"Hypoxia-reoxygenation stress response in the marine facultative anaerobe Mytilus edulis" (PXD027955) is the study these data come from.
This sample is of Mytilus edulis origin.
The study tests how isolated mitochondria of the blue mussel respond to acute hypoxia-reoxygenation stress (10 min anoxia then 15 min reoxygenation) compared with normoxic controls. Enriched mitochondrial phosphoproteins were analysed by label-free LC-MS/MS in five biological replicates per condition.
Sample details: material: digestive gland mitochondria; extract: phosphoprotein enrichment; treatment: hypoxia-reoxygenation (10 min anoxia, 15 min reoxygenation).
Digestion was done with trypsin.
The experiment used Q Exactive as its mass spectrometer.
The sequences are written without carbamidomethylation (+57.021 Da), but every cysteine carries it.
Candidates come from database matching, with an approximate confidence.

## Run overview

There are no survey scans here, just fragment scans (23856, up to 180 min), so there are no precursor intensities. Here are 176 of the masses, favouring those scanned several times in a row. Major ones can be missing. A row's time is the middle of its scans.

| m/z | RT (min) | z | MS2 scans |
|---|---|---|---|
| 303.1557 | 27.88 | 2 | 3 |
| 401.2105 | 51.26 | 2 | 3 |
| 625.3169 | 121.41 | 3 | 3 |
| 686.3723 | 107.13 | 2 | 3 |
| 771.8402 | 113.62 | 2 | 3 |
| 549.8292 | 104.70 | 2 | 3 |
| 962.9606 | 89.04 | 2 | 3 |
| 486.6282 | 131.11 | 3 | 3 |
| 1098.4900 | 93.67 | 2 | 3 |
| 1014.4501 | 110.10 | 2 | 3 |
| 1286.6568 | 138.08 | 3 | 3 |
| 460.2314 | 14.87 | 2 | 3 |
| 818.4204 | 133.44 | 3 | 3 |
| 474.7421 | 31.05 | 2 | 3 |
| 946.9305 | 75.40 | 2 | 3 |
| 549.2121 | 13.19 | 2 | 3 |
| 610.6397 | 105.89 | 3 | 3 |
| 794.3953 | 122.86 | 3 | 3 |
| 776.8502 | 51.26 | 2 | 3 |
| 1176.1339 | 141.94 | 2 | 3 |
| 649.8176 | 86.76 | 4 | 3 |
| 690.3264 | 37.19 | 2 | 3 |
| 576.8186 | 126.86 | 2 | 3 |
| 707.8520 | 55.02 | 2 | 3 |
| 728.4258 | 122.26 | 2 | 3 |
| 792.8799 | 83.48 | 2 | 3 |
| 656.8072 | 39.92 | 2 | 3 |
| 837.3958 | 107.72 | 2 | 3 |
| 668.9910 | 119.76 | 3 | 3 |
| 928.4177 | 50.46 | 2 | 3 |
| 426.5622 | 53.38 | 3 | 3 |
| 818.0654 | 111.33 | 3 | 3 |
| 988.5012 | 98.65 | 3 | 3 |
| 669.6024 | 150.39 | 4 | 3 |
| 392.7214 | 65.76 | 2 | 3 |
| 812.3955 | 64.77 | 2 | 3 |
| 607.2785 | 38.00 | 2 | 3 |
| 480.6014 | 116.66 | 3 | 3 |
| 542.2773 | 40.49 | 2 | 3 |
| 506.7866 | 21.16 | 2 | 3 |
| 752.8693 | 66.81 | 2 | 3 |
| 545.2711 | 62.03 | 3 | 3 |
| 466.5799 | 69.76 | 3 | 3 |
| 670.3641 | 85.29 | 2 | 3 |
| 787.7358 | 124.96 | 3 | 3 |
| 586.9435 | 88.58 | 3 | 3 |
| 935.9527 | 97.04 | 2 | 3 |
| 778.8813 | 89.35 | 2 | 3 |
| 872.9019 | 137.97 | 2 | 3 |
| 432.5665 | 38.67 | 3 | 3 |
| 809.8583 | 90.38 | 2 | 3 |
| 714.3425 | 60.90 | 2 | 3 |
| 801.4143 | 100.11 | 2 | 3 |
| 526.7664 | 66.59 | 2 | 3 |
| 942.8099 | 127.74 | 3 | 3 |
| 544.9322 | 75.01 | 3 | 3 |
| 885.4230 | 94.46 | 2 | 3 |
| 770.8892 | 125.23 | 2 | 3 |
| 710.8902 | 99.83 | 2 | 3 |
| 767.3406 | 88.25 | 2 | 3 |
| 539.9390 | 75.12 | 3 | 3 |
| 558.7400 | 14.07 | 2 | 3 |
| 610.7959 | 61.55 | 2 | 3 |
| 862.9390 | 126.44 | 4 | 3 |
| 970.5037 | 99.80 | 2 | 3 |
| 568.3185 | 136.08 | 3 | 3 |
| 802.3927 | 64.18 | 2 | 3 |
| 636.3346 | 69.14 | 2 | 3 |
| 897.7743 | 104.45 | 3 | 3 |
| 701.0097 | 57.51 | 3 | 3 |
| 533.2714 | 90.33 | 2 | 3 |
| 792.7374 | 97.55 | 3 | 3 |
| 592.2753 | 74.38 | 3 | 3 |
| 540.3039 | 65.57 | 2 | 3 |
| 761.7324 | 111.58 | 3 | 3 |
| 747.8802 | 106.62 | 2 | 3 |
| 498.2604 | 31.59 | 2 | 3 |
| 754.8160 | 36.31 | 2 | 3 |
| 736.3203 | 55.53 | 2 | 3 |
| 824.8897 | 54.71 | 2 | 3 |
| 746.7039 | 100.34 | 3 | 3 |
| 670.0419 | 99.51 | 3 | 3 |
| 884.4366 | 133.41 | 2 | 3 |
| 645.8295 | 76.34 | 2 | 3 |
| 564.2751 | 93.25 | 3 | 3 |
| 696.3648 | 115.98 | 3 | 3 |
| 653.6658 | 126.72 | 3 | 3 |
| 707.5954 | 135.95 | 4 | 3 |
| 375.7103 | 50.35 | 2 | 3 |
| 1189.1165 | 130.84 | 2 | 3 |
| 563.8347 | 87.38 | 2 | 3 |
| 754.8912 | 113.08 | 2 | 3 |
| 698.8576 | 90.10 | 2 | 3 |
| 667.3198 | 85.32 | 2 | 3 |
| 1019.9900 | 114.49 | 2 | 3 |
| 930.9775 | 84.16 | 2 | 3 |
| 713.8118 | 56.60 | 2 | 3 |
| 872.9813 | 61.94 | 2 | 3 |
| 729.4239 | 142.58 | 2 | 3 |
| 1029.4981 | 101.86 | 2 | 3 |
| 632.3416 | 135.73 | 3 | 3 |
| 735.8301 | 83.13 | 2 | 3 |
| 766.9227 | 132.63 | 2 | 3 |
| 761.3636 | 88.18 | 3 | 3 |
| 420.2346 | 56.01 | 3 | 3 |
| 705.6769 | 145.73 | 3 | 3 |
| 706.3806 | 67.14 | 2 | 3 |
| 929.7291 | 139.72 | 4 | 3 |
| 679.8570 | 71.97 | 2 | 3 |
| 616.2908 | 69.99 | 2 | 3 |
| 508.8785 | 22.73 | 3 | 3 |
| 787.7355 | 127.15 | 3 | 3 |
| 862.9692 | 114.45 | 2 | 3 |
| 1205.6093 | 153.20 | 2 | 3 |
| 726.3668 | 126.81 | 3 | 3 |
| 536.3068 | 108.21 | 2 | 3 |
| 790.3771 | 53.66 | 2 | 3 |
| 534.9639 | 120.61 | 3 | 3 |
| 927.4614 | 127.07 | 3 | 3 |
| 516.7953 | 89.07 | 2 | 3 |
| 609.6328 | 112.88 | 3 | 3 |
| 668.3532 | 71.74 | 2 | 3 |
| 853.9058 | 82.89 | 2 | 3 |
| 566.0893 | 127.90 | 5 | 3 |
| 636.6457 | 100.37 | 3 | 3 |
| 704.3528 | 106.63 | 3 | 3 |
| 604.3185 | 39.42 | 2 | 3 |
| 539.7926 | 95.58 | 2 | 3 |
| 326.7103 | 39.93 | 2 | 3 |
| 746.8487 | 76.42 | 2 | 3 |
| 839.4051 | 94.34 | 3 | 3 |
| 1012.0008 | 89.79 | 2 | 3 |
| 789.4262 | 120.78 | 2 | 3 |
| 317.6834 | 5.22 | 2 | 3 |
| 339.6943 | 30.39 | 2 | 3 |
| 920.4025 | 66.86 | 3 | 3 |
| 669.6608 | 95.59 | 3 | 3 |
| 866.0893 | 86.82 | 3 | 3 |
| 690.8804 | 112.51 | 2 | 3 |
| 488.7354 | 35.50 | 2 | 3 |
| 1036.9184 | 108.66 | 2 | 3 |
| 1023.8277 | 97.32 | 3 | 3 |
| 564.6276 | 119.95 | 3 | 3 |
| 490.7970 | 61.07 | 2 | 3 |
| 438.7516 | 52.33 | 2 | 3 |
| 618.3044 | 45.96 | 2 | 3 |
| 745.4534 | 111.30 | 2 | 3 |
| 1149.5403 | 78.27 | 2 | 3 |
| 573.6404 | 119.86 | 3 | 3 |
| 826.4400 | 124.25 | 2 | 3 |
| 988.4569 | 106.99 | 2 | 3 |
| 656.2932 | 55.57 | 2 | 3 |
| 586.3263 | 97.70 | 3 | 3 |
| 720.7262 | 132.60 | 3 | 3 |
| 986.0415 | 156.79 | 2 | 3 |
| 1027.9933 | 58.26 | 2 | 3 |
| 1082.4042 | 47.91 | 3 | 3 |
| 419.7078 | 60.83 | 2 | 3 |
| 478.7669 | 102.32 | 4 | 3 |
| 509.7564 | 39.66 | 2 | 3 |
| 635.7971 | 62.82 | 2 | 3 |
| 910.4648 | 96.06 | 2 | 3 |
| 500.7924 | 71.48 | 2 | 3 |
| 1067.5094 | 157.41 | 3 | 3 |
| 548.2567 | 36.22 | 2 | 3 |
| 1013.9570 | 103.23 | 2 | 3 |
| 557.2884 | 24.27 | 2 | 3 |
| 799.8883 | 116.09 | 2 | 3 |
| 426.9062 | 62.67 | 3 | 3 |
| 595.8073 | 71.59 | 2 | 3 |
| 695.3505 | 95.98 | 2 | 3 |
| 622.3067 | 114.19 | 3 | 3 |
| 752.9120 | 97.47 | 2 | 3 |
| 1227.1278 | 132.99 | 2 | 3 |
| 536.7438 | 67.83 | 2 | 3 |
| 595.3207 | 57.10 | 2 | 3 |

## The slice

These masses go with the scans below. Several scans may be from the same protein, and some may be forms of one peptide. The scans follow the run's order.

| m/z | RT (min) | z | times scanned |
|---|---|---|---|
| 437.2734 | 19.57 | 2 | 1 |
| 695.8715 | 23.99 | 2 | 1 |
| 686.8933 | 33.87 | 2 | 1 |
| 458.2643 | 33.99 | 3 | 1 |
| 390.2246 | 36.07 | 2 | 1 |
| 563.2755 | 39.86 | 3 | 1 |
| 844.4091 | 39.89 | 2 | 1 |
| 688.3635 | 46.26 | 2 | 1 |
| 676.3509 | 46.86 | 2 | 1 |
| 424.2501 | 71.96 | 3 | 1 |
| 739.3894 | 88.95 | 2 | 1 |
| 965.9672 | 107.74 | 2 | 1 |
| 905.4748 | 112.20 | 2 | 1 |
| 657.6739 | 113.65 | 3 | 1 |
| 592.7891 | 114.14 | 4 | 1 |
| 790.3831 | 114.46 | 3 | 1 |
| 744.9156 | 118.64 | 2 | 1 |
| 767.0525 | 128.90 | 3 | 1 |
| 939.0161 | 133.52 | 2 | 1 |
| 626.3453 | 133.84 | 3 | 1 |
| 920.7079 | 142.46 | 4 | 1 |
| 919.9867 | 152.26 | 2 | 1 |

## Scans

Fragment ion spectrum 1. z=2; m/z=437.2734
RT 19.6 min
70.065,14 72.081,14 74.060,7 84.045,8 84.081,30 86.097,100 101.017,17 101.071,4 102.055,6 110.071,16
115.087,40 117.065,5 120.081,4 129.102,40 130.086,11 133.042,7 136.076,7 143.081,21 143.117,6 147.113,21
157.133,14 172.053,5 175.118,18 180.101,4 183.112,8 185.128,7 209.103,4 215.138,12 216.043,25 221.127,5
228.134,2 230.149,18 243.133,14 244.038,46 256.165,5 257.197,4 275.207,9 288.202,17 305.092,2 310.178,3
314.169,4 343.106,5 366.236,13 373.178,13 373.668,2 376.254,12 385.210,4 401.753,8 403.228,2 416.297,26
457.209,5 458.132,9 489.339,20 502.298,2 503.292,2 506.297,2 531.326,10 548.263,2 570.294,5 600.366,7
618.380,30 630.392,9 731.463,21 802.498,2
Best match: AALEITKK
Probability: 99%
Ions assigned: immonium T (74.060) | immonium E-H2O (84.045) | immonium K-NH3 (84.081) | immonium L/I (86.097) | immonium E (102.055) | a2 (115.087) | y1-H2O (129.102) | y1-NH3 (130.086) | b2 (143.081) | y1 (147.113) | b3 (256.165) | y2-H2O (257.197) | y2 (275.207) | internal-ALE (314.169) | y6++ (366.236) | y3 (376.254) | b4 (385.210) | y7++ (401.753) | y4 (489.339) | y5-H2O (600.366) | y5 (618.380) | y6 (731.463) | y7 (802.498)

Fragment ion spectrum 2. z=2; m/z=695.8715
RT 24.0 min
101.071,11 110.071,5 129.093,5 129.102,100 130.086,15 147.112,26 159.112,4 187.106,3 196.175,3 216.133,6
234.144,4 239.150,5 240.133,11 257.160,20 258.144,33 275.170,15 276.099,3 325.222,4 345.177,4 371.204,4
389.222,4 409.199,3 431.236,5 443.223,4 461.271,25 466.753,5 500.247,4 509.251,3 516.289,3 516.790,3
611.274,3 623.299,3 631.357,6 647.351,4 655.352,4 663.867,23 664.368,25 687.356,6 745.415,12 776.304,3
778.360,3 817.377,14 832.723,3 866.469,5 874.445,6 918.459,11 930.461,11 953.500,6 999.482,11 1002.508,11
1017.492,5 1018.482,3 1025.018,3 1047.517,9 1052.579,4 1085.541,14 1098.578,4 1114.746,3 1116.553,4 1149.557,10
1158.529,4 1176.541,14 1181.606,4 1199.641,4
Best match: KLM[+15.9949]QENGISVQK
Probability: 99%
Ions assigned: immonium Q (101.071) | y1-H2O (129.102) | y1-NH3 (130.086) | y1 (147.112) | y2-H2O (257.160) | y2-NH3 (258.144) | y2 (275.170) | b3-CH4SO (325.222) | b3-H2O (371.204) | b3 (389.222) | b7++ (409.199) | y4 (461.271) | b4-NH3 (500.247) | b9++ (509.251) | y11-NH3++ (623.299) | prec-CH4SO++ (663.867) | prec-CH4SO++ iso1 (664.368) | prec-NH3++ (687.356) | y7 (745.415) | b7 (817.377) | b8-CH4SO (866.469) | y8 (874.445) | b8 (930.461) | b9-CH4SO (953.500) | b9-H2O (999.482) | y9 (1002.508) | b9 (1017.492) | b10-H2O (1098.578) | b10 (1116.553) | y10 (1149.557)

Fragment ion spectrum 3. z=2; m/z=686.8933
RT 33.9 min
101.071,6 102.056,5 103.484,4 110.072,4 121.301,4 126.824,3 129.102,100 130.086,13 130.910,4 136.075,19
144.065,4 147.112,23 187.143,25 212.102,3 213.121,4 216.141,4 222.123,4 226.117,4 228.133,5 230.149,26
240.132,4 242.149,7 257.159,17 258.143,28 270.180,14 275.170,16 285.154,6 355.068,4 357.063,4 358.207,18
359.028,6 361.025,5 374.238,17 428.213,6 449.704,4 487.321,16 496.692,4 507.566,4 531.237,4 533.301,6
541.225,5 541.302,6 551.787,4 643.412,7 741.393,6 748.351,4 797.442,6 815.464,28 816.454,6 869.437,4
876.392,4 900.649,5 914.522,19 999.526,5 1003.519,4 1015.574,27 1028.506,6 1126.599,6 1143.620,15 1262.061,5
Best match: TKQTVGDGVLVQK
Probability: 99%
Ions assigned: immonium Q (101.071) | y1-H2O (129.102) | y1-NH3 (130.086) | y1 (147.112) | b2-NH3 (213.121) | internal-VQ (228.133) | b2 (230.149) | y2-H2O (257.159) | y2-NH3 (258.143) | internal-GVL (270.180) | y2 (275.170) | b3 (358.207) | y3 (374.238) | y4 (487.321) | b5-NH3 (541.302) | y6 (643.412) | y8-H2O (797.442) | y8 (815.464) | b9-NH3 (869.437) | y9 (914.522) | y10 (1015.574) | y11-NH3 (1126.599)

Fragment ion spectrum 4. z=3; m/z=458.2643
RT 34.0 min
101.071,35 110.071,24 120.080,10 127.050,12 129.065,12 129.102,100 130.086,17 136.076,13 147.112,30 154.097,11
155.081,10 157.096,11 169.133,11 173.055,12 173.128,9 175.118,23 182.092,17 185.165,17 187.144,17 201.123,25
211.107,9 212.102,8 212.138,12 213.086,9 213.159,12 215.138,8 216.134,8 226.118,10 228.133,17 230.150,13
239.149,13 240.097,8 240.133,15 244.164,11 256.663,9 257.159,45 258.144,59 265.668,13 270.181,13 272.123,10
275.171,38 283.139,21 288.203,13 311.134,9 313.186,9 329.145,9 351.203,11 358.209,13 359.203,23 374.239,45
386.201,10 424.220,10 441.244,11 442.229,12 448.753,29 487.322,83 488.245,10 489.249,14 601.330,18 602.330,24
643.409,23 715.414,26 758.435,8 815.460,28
The same neutral mass as scan 3, at another charge and at about the same time. Shared peaks include that scan's b2, b3, y1, y2, y3, y4, y6 and y8.
Best match: TKQTVGDGVLVQK
Probability: 99%
Ions assigned: immonium Q (101.071) | y1-H2O (129.102) | y1-NH3 (130.086) | y1 (147.112) | b2-H2O (212.138) | b2 (230.150) | y4++ (244.164) | y2-H2O (257.159) | y2-NH3 (258.144) | internal-GVL (270.181) | internal-VGD (272.123) | y2 (275.171) | internal-VGDG (329.145) | b3 (358.209) | y3 (374.239) | internal-QTVG (386.201) | b4-H2O (441.244) | b4-NH3 (442.229) | y4 (487.322) | y6 (643.409) | y7 (758.435) | y8 (815.460)
Probable co-eluting peptide: QAIIEPSR (2+), giving y1 (175.118) | b3 (313.186) | y3 (359.203) | y4 (488.245) | y5 (601.330)

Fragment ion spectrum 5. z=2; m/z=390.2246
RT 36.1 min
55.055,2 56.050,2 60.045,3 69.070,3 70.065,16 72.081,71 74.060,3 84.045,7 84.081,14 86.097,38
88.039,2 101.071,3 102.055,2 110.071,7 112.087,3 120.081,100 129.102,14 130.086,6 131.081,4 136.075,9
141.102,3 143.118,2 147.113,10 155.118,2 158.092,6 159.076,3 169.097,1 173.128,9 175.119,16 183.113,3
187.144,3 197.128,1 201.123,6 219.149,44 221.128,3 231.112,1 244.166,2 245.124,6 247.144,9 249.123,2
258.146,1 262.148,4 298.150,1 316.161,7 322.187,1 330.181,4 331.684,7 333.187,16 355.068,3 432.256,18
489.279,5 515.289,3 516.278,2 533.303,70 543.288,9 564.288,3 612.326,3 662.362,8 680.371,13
Best match: VFTVASR
Probability: 99%
Ions assigned: immonium S (60.045) | immonium V (72.081) | immonium T (74.060) | immonium R-NH3 (112.087) | immonium F (120.081) | internal-AS-CO (131.081) | y1-NH3 (158.092) | internal-AS (159.076) | internal-TV-CO (173.128) | y1 (175.119) | internal-TV-H2O (183.113) | internal-TV (201.123) | a2 (219.149) | internal-FT-CO (221.128) | internal-FT-H2O (231.112) | y2-NH3 (245.124) | b2 (247.144) | internal-FT (249.123) | internal-VAS (258.146) | y2 (262.148) | y3-NH3 (316.161) | b3-H2O (330.181) | y6-H2O++ (331.684) | y3 (333.187) | y4 (432.256) | y5-H2O (515.289) | y5-NH3 (516.278) | y5 (533.303) | y6-H2O (662.362) | y6 (680.371)

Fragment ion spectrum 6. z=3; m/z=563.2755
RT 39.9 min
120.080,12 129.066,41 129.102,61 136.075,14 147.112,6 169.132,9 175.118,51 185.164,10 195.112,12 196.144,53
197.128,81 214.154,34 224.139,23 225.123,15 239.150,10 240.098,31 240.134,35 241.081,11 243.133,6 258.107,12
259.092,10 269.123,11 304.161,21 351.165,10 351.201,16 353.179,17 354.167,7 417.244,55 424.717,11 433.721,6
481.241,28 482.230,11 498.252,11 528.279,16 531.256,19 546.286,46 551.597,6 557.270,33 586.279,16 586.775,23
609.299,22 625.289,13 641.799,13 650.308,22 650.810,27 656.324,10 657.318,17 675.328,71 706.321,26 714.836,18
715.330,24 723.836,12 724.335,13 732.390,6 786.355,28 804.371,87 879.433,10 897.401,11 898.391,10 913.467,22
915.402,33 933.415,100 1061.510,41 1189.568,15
Best match: QIEQQKEEEELER
Probability: 99%
Ions assigned: y1 (175.118) | a2 (214.154) | b2-H2O (224.139) | b2-NH3 (225.123) | internal-EQ-H2O (240.098) | internal-EE-H2O (241.081) | internal-IE (243.133) | internal-EQ (258.107) | internal-EE (259.092) | y2 (304.161) | b3-H2O (353.179) | b3-NH3 (354.167) | y3 (417.244) | b7-H2O++ (433.721) | b4-H2O (481.241) | y4-H2O (528.279) | y8++ (531.256) | y4 (546.286) | prec-H2O+++ (557.270) | y9-H2O++ (586.279) | y9-NH3++ (586.775) | b5-H2O (609.299) | y10-H2O++ (650.308) | y10-H2O++ iso1 (650.810) | y5-H2O (657.318) | y5 (675.328) | y11-H2O++ (714.836) | y11-NH3++ (715.330) | y11++ (723.836) | y11++ iso1 (724.335) | y6-H2O (786.355) | y6 (804.371) | y7-H2O (915.402) | y7 (933.415) | y8 (1061.510) | y9 (1189.568)

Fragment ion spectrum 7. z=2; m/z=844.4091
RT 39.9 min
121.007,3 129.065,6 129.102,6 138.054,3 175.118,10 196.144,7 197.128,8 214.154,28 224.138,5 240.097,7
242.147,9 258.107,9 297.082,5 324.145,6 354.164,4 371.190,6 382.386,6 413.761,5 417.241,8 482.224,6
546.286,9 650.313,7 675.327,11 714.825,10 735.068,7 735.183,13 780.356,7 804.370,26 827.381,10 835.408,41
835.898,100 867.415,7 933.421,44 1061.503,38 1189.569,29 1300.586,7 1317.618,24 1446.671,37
Same neutral mass as scan 6, in a different charge state and at about the same time. The peaks in common include that scan's y1, y3, y4, y5, y6, y7, y8 and y9.
Best match: QIEQQKEEEELER
Probability: 99%
Ions assigned: y1 (175.118) | a2 (214.154) | b2-H2O (224.138) | internal-EQ-H2O (240.097) | b2 (242.147) | internal-EQ (258.107) | b3-NH3 (354.164) | b3 (371.190) | y3 (417.241) | b4-NH3 (482.224) | y4 (546.286) | y10-H2O++ (650.313) | y5 (675.327) | y11-H2O++ (714.825) | y6 (804.370) | prec-H2O++ (835.408) | prec-NH3++ (835.898) | b7-NH3 (867.415) | y7 (933.421) | y8 (1061.503) | y9 (1189.569) | y10-NH3 (1300.586) | y10 (1317.618) | y11 (1446.671)

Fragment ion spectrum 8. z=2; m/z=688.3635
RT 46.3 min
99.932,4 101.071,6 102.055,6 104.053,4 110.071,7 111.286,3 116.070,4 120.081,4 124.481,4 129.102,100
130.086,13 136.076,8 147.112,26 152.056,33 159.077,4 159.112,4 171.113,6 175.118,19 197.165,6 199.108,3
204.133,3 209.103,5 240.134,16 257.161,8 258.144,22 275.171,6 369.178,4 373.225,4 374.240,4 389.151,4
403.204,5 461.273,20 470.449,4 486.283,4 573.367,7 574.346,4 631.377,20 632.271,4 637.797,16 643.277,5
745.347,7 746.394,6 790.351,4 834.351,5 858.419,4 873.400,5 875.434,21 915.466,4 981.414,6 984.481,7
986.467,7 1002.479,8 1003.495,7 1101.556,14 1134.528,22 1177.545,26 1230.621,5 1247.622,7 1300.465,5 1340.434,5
Relative to scan 2, this peptide measures about 15.02 Da lighter. The peaks in common include scan 2's y1, y2 and y4. Shifted by that mass: scan 2's b8 to 915.466, b9 to 1002.479, b10 to 1101.556, y10 to 1134.528.
Best match: KLMQEN[+0.9840]GISVQK
Probability: 99%
Ions assigned: immonium Q (101.071) | immonium E (102.055) | immonium M (104.053) | y1-H2O (129.102) | y1-NH3 (130.086) | y1 (147.112) | internal-GI (171.113) | y2-H2O (257.161) | y2-NH3 (258.144) | y2 (275.171) | b3 (373.225) | y3 (374.240) | y4 (461.273) | y5 (574.346) | y6 (631.377) | b6 (745.347) | y7 (746.394) | y8-NH3 (858.419) | y8 (875.434) | b8 (915.466) | b9-H2O (984.481) | y9-NH3 (986.467) | b9 (1002.479) | y9 (1003.495) | b10 (1101.556) | y10 (1134.528) | y11-NH3 (1230.621) | y11 (1247.622)

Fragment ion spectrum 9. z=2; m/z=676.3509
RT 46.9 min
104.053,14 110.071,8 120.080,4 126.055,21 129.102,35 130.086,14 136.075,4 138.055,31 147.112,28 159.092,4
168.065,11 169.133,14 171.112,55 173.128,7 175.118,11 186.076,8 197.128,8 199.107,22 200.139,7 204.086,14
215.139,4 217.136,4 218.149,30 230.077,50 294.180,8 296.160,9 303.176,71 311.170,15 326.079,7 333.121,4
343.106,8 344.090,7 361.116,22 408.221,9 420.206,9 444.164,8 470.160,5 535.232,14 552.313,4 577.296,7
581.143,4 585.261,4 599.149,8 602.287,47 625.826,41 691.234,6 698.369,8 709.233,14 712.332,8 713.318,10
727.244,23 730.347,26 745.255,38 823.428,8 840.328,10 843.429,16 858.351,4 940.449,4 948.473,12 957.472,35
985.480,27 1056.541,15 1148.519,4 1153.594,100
Best match: TPPVNIQPSDQR
Probability: 99%
Ions assigned: internal-PV-CO (169.133) | a2 (171.112) | y1 (175.118) | internal-PV (197.128) | b2 (199.107) | internal-PPV (294.180) | b3 (296.160) | y2 (303.176) | internal-PVN (311.170) | internal-PPVN (408.221) | internal-PVNIQ (552.313) | y10++ (577.296) | y5-NH3 (585.261) | y5 (602.287) | y11++ (625.826) | y6-H2O (712.332) | y6-NH3 (713.318) | y6 (730.347) | y7 (843.429) | y8-NH3 (940.449) | y8 (957.472) | y9 (1056.541) | y10 (1153.594)

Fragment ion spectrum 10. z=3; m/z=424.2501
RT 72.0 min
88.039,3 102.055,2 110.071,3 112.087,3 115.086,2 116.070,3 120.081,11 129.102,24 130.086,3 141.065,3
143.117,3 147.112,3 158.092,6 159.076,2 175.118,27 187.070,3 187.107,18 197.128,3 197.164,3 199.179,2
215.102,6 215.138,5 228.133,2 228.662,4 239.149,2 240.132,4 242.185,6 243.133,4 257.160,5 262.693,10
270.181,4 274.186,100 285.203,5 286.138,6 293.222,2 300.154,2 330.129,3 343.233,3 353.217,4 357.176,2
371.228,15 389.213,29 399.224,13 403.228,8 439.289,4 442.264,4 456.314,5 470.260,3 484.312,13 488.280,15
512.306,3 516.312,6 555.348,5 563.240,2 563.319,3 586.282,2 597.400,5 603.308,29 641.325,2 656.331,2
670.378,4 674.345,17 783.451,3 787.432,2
Best match: IKEILADVDVR
Probability: 99%
Ions assigned: immonium D (88.039) | immonium E (102.055) | immonium R-NH3 (112.087) | y1-NH3 (158.092) | internal-AD-CO (159.076) | y1 (175.118) | internal-AD (187.070) | internal-DV-CO (187.107) | internal-DV (215.102) | internal-EI-CO (215.138) | b2 (242.185) | internal-EI (243.133) | y2-NH3 (257.160) | y2 (274.186) | internal-ADV (286.138) | internal-LAD (300.154) | internal-DVD (330.129) | a3 (343.233) | b3-H2O (353.217) | b3 (371.228) | y3 (389.213) | internal-LADV (399.224) | a4 (456.314) | b4 (484.312) | y4 (488.280) | y5-NH3 (586.282) | b5 (597.400) | y5 (603.308) | y6-H2O (656.331) | y6 (674.345) | b7 (783.451) | y7 (787.432)

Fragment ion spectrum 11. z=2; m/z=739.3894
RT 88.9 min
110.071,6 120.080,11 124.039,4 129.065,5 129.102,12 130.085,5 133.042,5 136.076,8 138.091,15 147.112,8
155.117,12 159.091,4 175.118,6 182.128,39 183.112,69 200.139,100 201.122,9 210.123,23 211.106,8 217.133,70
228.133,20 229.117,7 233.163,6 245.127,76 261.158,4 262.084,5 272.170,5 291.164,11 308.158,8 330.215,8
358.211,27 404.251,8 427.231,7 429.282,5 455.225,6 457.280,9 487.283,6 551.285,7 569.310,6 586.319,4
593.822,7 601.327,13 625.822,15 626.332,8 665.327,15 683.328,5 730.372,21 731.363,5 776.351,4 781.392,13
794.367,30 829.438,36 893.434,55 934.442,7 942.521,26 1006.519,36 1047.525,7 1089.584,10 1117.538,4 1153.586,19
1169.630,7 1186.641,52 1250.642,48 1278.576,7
Best match: QVPFIVENM[+15.9949]LGSK
Probability: 99%
Ions assigned: immonium F (120.080) | y1-H2O (129.102) | y1-NH3 (130.085) | y1 (147.112) | a2 (200.139) | internal-VE-CO (201.122) | b2-H2O (210.123) | b2-NH3 (211.106) | internal-PF-CO (217.133) | b2 (228.133) | internal-VE (229.117) | internal-FI-CO (233.163) | internal-PF (245.127) | internal-FI (261.158) | internal-NM[+15.9949] (262.084) | y3 (291.164) | b3-NH3 (308.158) | internal-PFI (358.211) | y4 (404.251) | b4-NH3 (455.225) | internal-VPFI (457.280) | y5-CH4SO (487.283) | y5 (551.285) | internal-PFIVE (586.319) | y11-CH4SO++ (593.822) | y6-CH4SO (601.327) | y11++ (625.822) | y6 (665.327) | y7-CH4SO (730.372) | y7-H2O (776.351) | y7 (794.367) | y8-CH4SO (829.438) | y8 (893.434) | y9-CH4SO (942.521) | y9 (1006.519) | y10-CH4SO (1089.584) | y10 (1153.586) | y11-CH4SO (1186.641) | y11 (1250.642)

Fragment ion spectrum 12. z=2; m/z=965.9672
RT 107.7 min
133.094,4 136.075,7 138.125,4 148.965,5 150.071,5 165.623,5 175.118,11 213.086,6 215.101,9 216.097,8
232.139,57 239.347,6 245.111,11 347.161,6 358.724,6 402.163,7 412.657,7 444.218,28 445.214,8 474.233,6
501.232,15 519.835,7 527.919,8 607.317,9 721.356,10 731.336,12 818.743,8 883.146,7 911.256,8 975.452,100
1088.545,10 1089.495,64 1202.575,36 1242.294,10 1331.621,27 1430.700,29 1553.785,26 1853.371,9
Best match: VDASQVEINPFGETPDGR
Probability: 90%
Ions assigned: y1 (175.118) | internal-PD (213.086) | b2 (215.101) | internal-SQ (216.097) | y2 (232.139) | y3 (347.161) | internal-DASQ (402.163) | y4 (444.218) | b5 (501.232) | y7 (731.336) | y9 (975.452) | y10 (1089.495) | y11 (1202.575) | y12 (1331.621) | y13 (1430.700)

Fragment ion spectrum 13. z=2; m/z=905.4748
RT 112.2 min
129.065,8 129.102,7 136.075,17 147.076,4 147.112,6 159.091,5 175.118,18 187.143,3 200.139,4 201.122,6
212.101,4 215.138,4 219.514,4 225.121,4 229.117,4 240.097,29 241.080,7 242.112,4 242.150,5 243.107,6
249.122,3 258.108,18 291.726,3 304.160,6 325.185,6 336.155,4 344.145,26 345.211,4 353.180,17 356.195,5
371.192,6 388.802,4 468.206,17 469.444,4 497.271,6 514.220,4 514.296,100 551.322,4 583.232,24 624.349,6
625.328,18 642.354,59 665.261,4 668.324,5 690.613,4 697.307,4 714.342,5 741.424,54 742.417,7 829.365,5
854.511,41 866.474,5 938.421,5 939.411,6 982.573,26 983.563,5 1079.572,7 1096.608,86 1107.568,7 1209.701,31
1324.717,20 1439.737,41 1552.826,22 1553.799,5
Best match: EQLDDINQLVQPIER
Probability: 99%
Ions assigned: y1 (175.118) | internal-LD-CO (201.122) | internal-LD (229.117) | b2-H2O (240.097) | b2-NH3 (241.080) | internal-QL (242.150) | internal-NQ (243.107) | b2 (258.108) | y2 (304.160) | internal-VQP (325.185) | internal-LDD (344.145) | b3-H2O (353.180) | internal-INQ (356.195) | b3 (371.192) | b4-H2O (468.206) | y4-NH3 (497.271) | y4 (514.296) | b5-H2O (583.232) | y5-H2O (624.349) | y5-NH3 (625.328) | y5 (642.354) | b6-NH3 (697.307) | y6 (741.424) | y7 (854.511) | b8-H2O (938.421) | b8-NH3 (939.411) | y8 (982.573) | y9-NH3 (1079.572) | y9 (1096.608) | y10 (1209.701) | y11 (1324.717) | y12 (1439.737) | y13 (1552.826)

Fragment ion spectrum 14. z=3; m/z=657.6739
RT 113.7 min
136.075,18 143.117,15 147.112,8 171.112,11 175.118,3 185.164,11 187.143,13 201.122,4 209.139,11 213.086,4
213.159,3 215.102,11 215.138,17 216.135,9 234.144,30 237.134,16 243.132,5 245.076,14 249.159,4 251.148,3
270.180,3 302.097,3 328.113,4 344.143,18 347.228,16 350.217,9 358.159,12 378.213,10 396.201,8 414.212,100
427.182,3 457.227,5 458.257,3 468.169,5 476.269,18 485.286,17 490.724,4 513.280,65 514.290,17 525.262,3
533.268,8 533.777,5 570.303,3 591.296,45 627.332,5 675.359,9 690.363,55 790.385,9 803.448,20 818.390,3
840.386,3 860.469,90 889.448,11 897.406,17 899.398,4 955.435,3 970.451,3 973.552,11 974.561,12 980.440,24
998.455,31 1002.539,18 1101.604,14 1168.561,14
Best match: YLHVPDDGTLGLVDEISK
Probability: 99%
Ions assigned: immonium Y (136.075) | internal-LG-CO (143.117) | y1 (147.112) | internal-LG (171.112) | internal-LV-CO (185.164) | internal-TL-CO (187.143) | internal-IS (201.122) | internal-HV-CO (209.139) | internal-PD (213.086) | internal-LV (213.159) | internal-VD (215.102) | internal-TL (215.138) | y2-H2O (216.135) | y2 (234.144) | internal-HV (237.134) | internal-EI (243.132) | internal-DE (245.076) | a2 (249.159) | internal-LH (251.148) | internal-GLV (270.180) | internal-PDD (328.113) | internal-VDE (344.143) | y3 (347.228) | internal-LHV (350.217) | internal-DEI (358.159) | b3-H2O (396.201) | b3 (414.212) | internal-VPDD (427.182) | internal-LVDE (457.227) | y4-H2O (458.257) | y4 (476.269) | a4 (485.286) | b9-H2O++ (490.724) | b4 (513.280) | y5 (591.296) | y6 (690.363) | y7 (803.448) | b7 (840.386) | y8 (860.469) | b8 (897.406) | y9 (973.552) | y9 iso1 (974.561) | b9-H2O (980.440) | b9 (998.455) | b11 (1168.561)

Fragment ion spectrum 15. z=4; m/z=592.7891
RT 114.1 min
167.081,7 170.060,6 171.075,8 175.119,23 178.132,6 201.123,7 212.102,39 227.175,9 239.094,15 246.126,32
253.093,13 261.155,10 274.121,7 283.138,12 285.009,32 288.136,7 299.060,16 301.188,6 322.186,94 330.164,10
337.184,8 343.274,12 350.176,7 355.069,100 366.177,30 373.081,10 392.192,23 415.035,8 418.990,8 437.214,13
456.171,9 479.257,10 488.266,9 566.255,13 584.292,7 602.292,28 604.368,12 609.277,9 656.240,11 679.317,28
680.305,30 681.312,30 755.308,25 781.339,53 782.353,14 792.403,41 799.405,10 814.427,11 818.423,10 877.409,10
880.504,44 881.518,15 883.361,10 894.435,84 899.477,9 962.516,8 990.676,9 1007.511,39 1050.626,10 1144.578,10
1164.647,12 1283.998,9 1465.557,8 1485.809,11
Best match: VSAHCAEQLLDHIITNEDFR
Probability: 99%
Ions assigned: y1 (175.119) | y2 (322.186) | internal-LDH (366.177) | y3 (437.214) | internal-LLDH (479.257) | y4 (566.255) | y5 (680.305) | b12++ (681.312) | b7 (755.308) | y6 (781.339) | y7-NH3 (877.409) | b8 (883.361) | y7 (894.435) | y8 (1007.511) | y9 (1144.578)

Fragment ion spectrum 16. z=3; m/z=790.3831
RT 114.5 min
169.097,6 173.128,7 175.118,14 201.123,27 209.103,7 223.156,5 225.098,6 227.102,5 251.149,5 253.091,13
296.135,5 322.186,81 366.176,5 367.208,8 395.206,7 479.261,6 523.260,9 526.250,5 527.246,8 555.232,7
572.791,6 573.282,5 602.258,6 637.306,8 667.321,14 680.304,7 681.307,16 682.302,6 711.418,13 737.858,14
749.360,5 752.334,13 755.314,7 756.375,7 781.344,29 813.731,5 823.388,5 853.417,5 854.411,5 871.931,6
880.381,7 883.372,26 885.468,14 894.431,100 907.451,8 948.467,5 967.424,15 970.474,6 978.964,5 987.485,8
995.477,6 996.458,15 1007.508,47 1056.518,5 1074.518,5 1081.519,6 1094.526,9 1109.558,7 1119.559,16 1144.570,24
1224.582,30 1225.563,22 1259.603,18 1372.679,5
Best match: VSAHCAEQLLDHIITNEDFR picked at isotope +1
Probability: 99%
Ions assigned: b2-H2O (169.097) | y1 (175.118) | internal-AH (209.103) | internal-HI-CO (223.156) | internal-DH-CO (225.098) | internal-HI (251.149) | internal-DH (253.091) | internal-SAH (296.135) | y2 (322.186) | internal-LDH (366.176) | a4 (367.208) | b4 (395.206) | internal-LLDH (479.261) | b5 (555.232) | y9++ (572.791) | y5 (680.304) | b12++ (681.307) | b13++ (737.858) | b7 (755.314) | y6 (781.344) | y14++ (871.931) | b8 (883.372) | y7 (894.431) | y15++ (907.451) | y16-NH3++ (978.964) | y16++ (987.485) | b9 (996.458) | y8 (1007.508) | b10 (1109.558) | y9 (1144.570) | b11 (1224.582) | y10 (1259.603) | y11 (1372.679)

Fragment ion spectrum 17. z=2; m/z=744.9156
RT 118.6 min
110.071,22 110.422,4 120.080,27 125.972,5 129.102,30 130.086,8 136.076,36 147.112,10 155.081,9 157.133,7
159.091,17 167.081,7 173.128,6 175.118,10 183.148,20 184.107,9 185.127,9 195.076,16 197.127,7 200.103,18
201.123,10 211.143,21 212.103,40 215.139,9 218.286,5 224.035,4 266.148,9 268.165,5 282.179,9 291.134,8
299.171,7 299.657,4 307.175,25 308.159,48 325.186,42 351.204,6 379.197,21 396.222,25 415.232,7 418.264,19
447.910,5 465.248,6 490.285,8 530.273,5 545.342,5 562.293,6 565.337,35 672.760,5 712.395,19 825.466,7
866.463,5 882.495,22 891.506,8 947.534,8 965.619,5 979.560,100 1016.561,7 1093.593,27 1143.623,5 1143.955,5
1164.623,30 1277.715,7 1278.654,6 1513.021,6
Best match: NPLANPGLFFGTLK
Probability: 99%
Ions assigned: immonium F (120.080) | y1-H2O (129.102) | y1-NH3 (130.086) | y1 (147.112) | internal-PG (155.081) | internal-LA-CO (157.133) | internal-PL-CO (183.148) | a2 (184.107) | internal-LA (185.127) | b2-NH3 (195.076) | internal-TL-H2O (197.127) | internal-PL (211.143) | b2 (212.103) | internal-TL (215.139) | internal-PGL (268.165) | internal-PLA (282.179) | internal-LAN (299.171) | b3-H2O (307.175) | b3-NH3 (308.159) | b3 (325.186) | b4-NH3 (379.197) | b4 (396.222) | internal-PGLF (415.232) | y4 (418.264) | internal-GLFF (465.248) | y9++ (490.285) | y5 (565.337) | y6 (712.395) | y8 (882.495) | y9 (979.560) | y10 (1093.593) | y11 (1164.623) | y12 (1277.715)

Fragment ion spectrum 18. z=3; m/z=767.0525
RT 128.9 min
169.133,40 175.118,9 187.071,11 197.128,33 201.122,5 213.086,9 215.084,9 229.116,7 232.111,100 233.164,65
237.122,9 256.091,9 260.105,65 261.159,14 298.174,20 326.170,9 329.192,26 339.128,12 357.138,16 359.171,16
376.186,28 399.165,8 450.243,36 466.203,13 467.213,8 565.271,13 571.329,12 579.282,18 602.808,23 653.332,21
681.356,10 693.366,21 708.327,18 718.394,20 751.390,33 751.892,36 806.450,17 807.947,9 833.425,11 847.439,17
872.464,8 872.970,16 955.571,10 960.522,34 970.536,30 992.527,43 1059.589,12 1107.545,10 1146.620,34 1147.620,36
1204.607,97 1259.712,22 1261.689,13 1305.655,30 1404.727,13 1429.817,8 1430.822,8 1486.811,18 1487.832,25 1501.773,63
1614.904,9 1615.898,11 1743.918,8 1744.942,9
Best match: FIDASTYPVTPDWIKDQFR
Probability: 99%
Ions assigned: y1 (175.118) | a2 (233.164) | b2 (261.159) | internal-PVT (298.174) | b3 (376.186) | internal-PDW (399.165) | y3 (450.243) | y4 (565.271) | y9++ (602.808) | y10++ (653.332) | y5 (693.366) | y12++ (751.390) | y12++ iso1 (751.892) | y6 (806.450) | y7 (992.527) | y8 (1107.545) | y9 (1204.607) | y10 (1305.655) | y11 (1404.727) | y12 (1501.773)

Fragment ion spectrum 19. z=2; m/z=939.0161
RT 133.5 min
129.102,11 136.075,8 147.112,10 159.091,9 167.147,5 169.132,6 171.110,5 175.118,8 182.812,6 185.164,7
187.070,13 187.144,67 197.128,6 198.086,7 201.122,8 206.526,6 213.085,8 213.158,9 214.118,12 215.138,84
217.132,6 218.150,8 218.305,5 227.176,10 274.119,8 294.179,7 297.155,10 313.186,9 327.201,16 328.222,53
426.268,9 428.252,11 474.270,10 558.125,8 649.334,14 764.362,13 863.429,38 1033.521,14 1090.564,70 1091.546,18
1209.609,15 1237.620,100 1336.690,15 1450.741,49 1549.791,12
Best match: TILVNVFGGIVDCATVAK
Probability: 99%
Ions assigned: y1-H2O (129.102) | y1 (147.112) | internal-LV-CO (185.164) | a2 (187.144) | b2-H2O (197.128) | y2-NH3 (201.122) | internal-LV (213.158) | internal-VN (214.118) | b2 (215.138) | y2 (218.150) | internal-IL (227.176) | internal-VNV (313.186) | internal-LVN (327.201) | b3 (328.222) | internal-LVNV (426.268) | y6 (649.334) | y7 (764.362) | y8 (863.429) | y10 (1033.521) | y11 (1090.564) | y12 (1237.620) | y13 (1336.690) | y14 (1450.741) | y15 (1549.791)

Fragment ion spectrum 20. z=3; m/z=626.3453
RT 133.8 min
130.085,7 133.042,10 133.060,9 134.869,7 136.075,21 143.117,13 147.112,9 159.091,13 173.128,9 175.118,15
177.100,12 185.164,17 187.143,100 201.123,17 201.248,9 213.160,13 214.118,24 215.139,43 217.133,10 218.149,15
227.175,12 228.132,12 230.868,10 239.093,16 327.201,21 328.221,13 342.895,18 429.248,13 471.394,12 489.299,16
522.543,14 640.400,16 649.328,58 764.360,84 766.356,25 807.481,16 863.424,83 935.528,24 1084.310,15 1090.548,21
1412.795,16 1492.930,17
Same neutral mass as scan 19, in a different charge state and at about the same time. Shared peaks include that scan's b2, b3, y1, y2, y6, y7, y8 and y11.
Best match: TILVNVFGGIVDCATVAK
Probability: 99%
Ions assigned: y1-NH3 (130.085) | immonium C(cam) (133.042) | y1 (147.112) | internal-LV-CO (185.164) | a2 (187.143) | y2-NH3 (201.123) | internal-LV (213.160) | internal-VN (214.118) | b2 (215.139) | y2 (218.149) | internal-IL (227.175) | internal-GGI (228.132) | internal-LVN (327.201) | b3 (328.221) | y5 (489.299) | b6 (640.400) | y6 (649.328) | y7 (764.360) | y8 (863.424) | y11 (1090.548)

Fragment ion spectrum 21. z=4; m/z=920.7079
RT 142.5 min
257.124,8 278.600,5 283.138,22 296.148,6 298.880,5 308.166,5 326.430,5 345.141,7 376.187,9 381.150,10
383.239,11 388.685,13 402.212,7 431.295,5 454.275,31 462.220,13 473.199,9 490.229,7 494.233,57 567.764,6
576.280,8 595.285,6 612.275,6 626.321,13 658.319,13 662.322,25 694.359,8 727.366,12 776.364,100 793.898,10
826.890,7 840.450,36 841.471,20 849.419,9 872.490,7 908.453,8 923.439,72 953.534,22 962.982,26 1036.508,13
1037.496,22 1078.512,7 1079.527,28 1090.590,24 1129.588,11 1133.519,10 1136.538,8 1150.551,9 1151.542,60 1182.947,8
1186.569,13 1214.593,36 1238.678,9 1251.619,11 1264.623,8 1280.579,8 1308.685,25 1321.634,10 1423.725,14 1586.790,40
Best match: LHGGEPANFLDVGGGVSEQQVYDAFHLLTGDAHVK picked at isotope +2
Probability: 99%
Ions assigned: internal-QQ (257.124) | internal-PAN (283.138) | b6++ (296.148) | b3 (308.166) | internal-SEQ (345.141) | internal-FLD (376.187) | internal-HGGE (381.150) | y3 (383.239) | b8++ (388.685) | y4 (454.275) | b9++ (462.220) | internal-SEQQ (473.199) | internal-NFLD (490.229) | b5 (494.233) | b11-NH3++ (567.764) | b11++ (576.280) | y6 (626.321) | internal-PANFLD (658.319) | b7 (662.322) | y7 (727.366) | b8 (776.364) | y14++ (793.898) | y8 (840.450) | b9 (923.439) | y9 (953.534) | y17-NH3++ (962.982) | b10 (1036.508) | b21-H2O++ (1037.496) | y19++ (1079.527) | y10 (1090.590) | b11-H2O (1133.519) | b11 (1151.542) | y23++ (1214.593) | y12 (1308.685) | y25++ (1321.634) | y13 (1423.725) | y14 (1586.790)

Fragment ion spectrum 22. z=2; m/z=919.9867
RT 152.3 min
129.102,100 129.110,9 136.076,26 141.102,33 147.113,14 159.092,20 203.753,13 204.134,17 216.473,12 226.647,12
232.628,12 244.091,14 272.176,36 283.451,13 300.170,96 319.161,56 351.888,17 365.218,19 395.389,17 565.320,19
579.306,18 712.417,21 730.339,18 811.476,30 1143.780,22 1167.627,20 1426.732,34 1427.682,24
Best match: IWISN[+0.9840]GGIADVFTVFAK
Probability: 75%
Ions assigned: y1-H2O (129.102) | y1 (147.113) | immonium W (159.092) | a2 (272.176) | b2 (300.170) | y3 (365.218) | y6 (712.417) | y7 (811.476) | y11 (1167.627) | y14 (1426.732)

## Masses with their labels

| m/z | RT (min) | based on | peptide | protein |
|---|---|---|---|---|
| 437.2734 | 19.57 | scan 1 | AALEITKK | Tim44-like domain-containing protein (A0A8S3SUG1) |
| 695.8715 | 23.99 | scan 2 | KLM[+15.9949]QENGISVQK | Succinate--CoA ligase [GDP-forming] subunit beta, mitochondrial (A0A8S3UPA7) |
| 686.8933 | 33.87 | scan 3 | TKQTVGDGVLVQK | Succinate--CoA ligase [GDP-forming] subunit beta, mitochondrial (A0A8S3UPA7) |
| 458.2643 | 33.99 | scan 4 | TKQTVGDGVLVQK | Succinate--CoA ligase [GDP-forming] subunit beta, mitochondrial (A0A8S3UPA7) |
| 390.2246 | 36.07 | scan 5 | VFTVASR | FAF2 (A0A8S3UX99) |
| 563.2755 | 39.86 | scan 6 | QIEQQKEEEELER | FAF2 (A0A8S3UX99) |
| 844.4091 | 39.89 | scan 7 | QIEQQKEEEELER | FAF2 (A0A8S3UX99) |
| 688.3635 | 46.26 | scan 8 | KLMQEN[+0.9840]GISVQK | Succinate--CoA ligase [GDP-forming] subunit beta, mitochondrial (A0A8S3UPA7) |
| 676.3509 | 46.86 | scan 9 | TPPVNIQPSDQR | FAF2 (A0A8S3UX99) |
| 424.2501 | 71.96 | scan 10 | IKEILADVDVR | PPM1B (A0A8S3Q2U8) |
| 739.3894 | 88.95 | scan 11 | QVPFIVENM[+15.9949]LGSK | Succinate--CoA ligase [GDP-forming] subunit beta, mitochondrial (A0A8S3UPA7) |
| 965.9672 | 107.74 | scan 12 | VDASQVEINPFGETPDGR | Succinate--CoA ligase [GDP-forming] subunit beta, mitochondrial (A0A8S3UPA7) |
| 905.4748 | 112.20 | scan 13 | EQLDDINQLVQPIER | Complex I assembly factor ACAD9, mitochondrial (A0A8S3PXC1) |
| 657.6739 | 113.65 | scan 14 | YLHVPDDGTLGLVDEISK | Peptidase M60 domain-containing protein (A0A8S3RKI2) |
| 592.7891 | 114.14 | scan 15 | VSAHCAEQLLDHIITNEDFR | PPM1B (A0A8S3Q2U8) |
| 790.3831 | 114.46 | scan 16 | VSAHCAEQLLDHIITNEDFR picked at isotope +1 | PPM1B (A0A8S3Q2U8) |
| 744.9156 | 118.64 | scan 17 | NPLANPGLFFGTLK | Complex I assembly factor ACAD9, mitochondrial (A0A8S3PXC1) |
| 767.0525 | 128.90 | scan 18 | FIDASTYPVTPDWIKDQFR | Peptidase M60 domain-containing protein (A0A8S3RKI2) |
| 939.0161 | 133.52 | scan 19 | TILVNVFGGIVDCATVAK | Succinate--CoA ligase [GDP-forming] subunit beta, mitochondrial (A0A8S3UPA7) |
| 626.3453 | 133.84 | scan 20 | TILVNVFGGIVDCATVAK | Succinate--CoA ligase [GDP-forming] subunit beta, mitochondrial (A0A8S3UPA7) |
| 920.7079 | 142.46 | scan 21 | LHGGEPANFLDVGGGVSEQQVYDAFHLLTGDAHVK picked at isotope +2 | Succinate--CoA ligase [GDP-forming] subunit beta, mitochondrial (A0A8S3UPA7) |
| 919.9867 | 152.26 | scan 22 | IWISN[+0.9840]GGIADVFTVFAK (uncertain) | Complex I assembly factor ACAD9, mitochondrial (A0A8S3PXC1), if the peptide is right |

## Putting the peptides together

- Scans 2, 3, 4, 8, 11, 12, 19, 20 and 21: 6 peptides of Succinate--CoA ligase [GDP-forming] subunit beta, mitochondrial (MEDL_56265, A0A8S3UPA7). These scans cover residues 42-53, 107-119, 122-134, 230-247 and 317-369 of its 441 residues.
- Scans 5, 6, 7 and 9: 3 peptides of FAF2 (MEDL_60695, A0A8S3UX99). These scans cover residues 69-87 and 321-333 of its 445 residues.
- Scans 10, 15 and 16: 2 peptides of PPM1B (MEDL_4561, A0A8S3Q2U8). These scans cover residues 67-86 and 323-333 of its 383 residues.
- Scans 13 and 17: 2 peptides of Complex I assembly factor ACAD9, mitochondrial (MEDL_4068, A0A8S3PXC1). These scans cover residues 597-611 and 990-1003 of its 1154 residues. Scan 22 may belong here too.
- Scans 14 and 18: 2 peptides of Peptidase M60 domain-containing protein (MEDL_24030, A0A8S3RKI2). These scans cover residues 173-191 and 266-283 of its 1157 residues.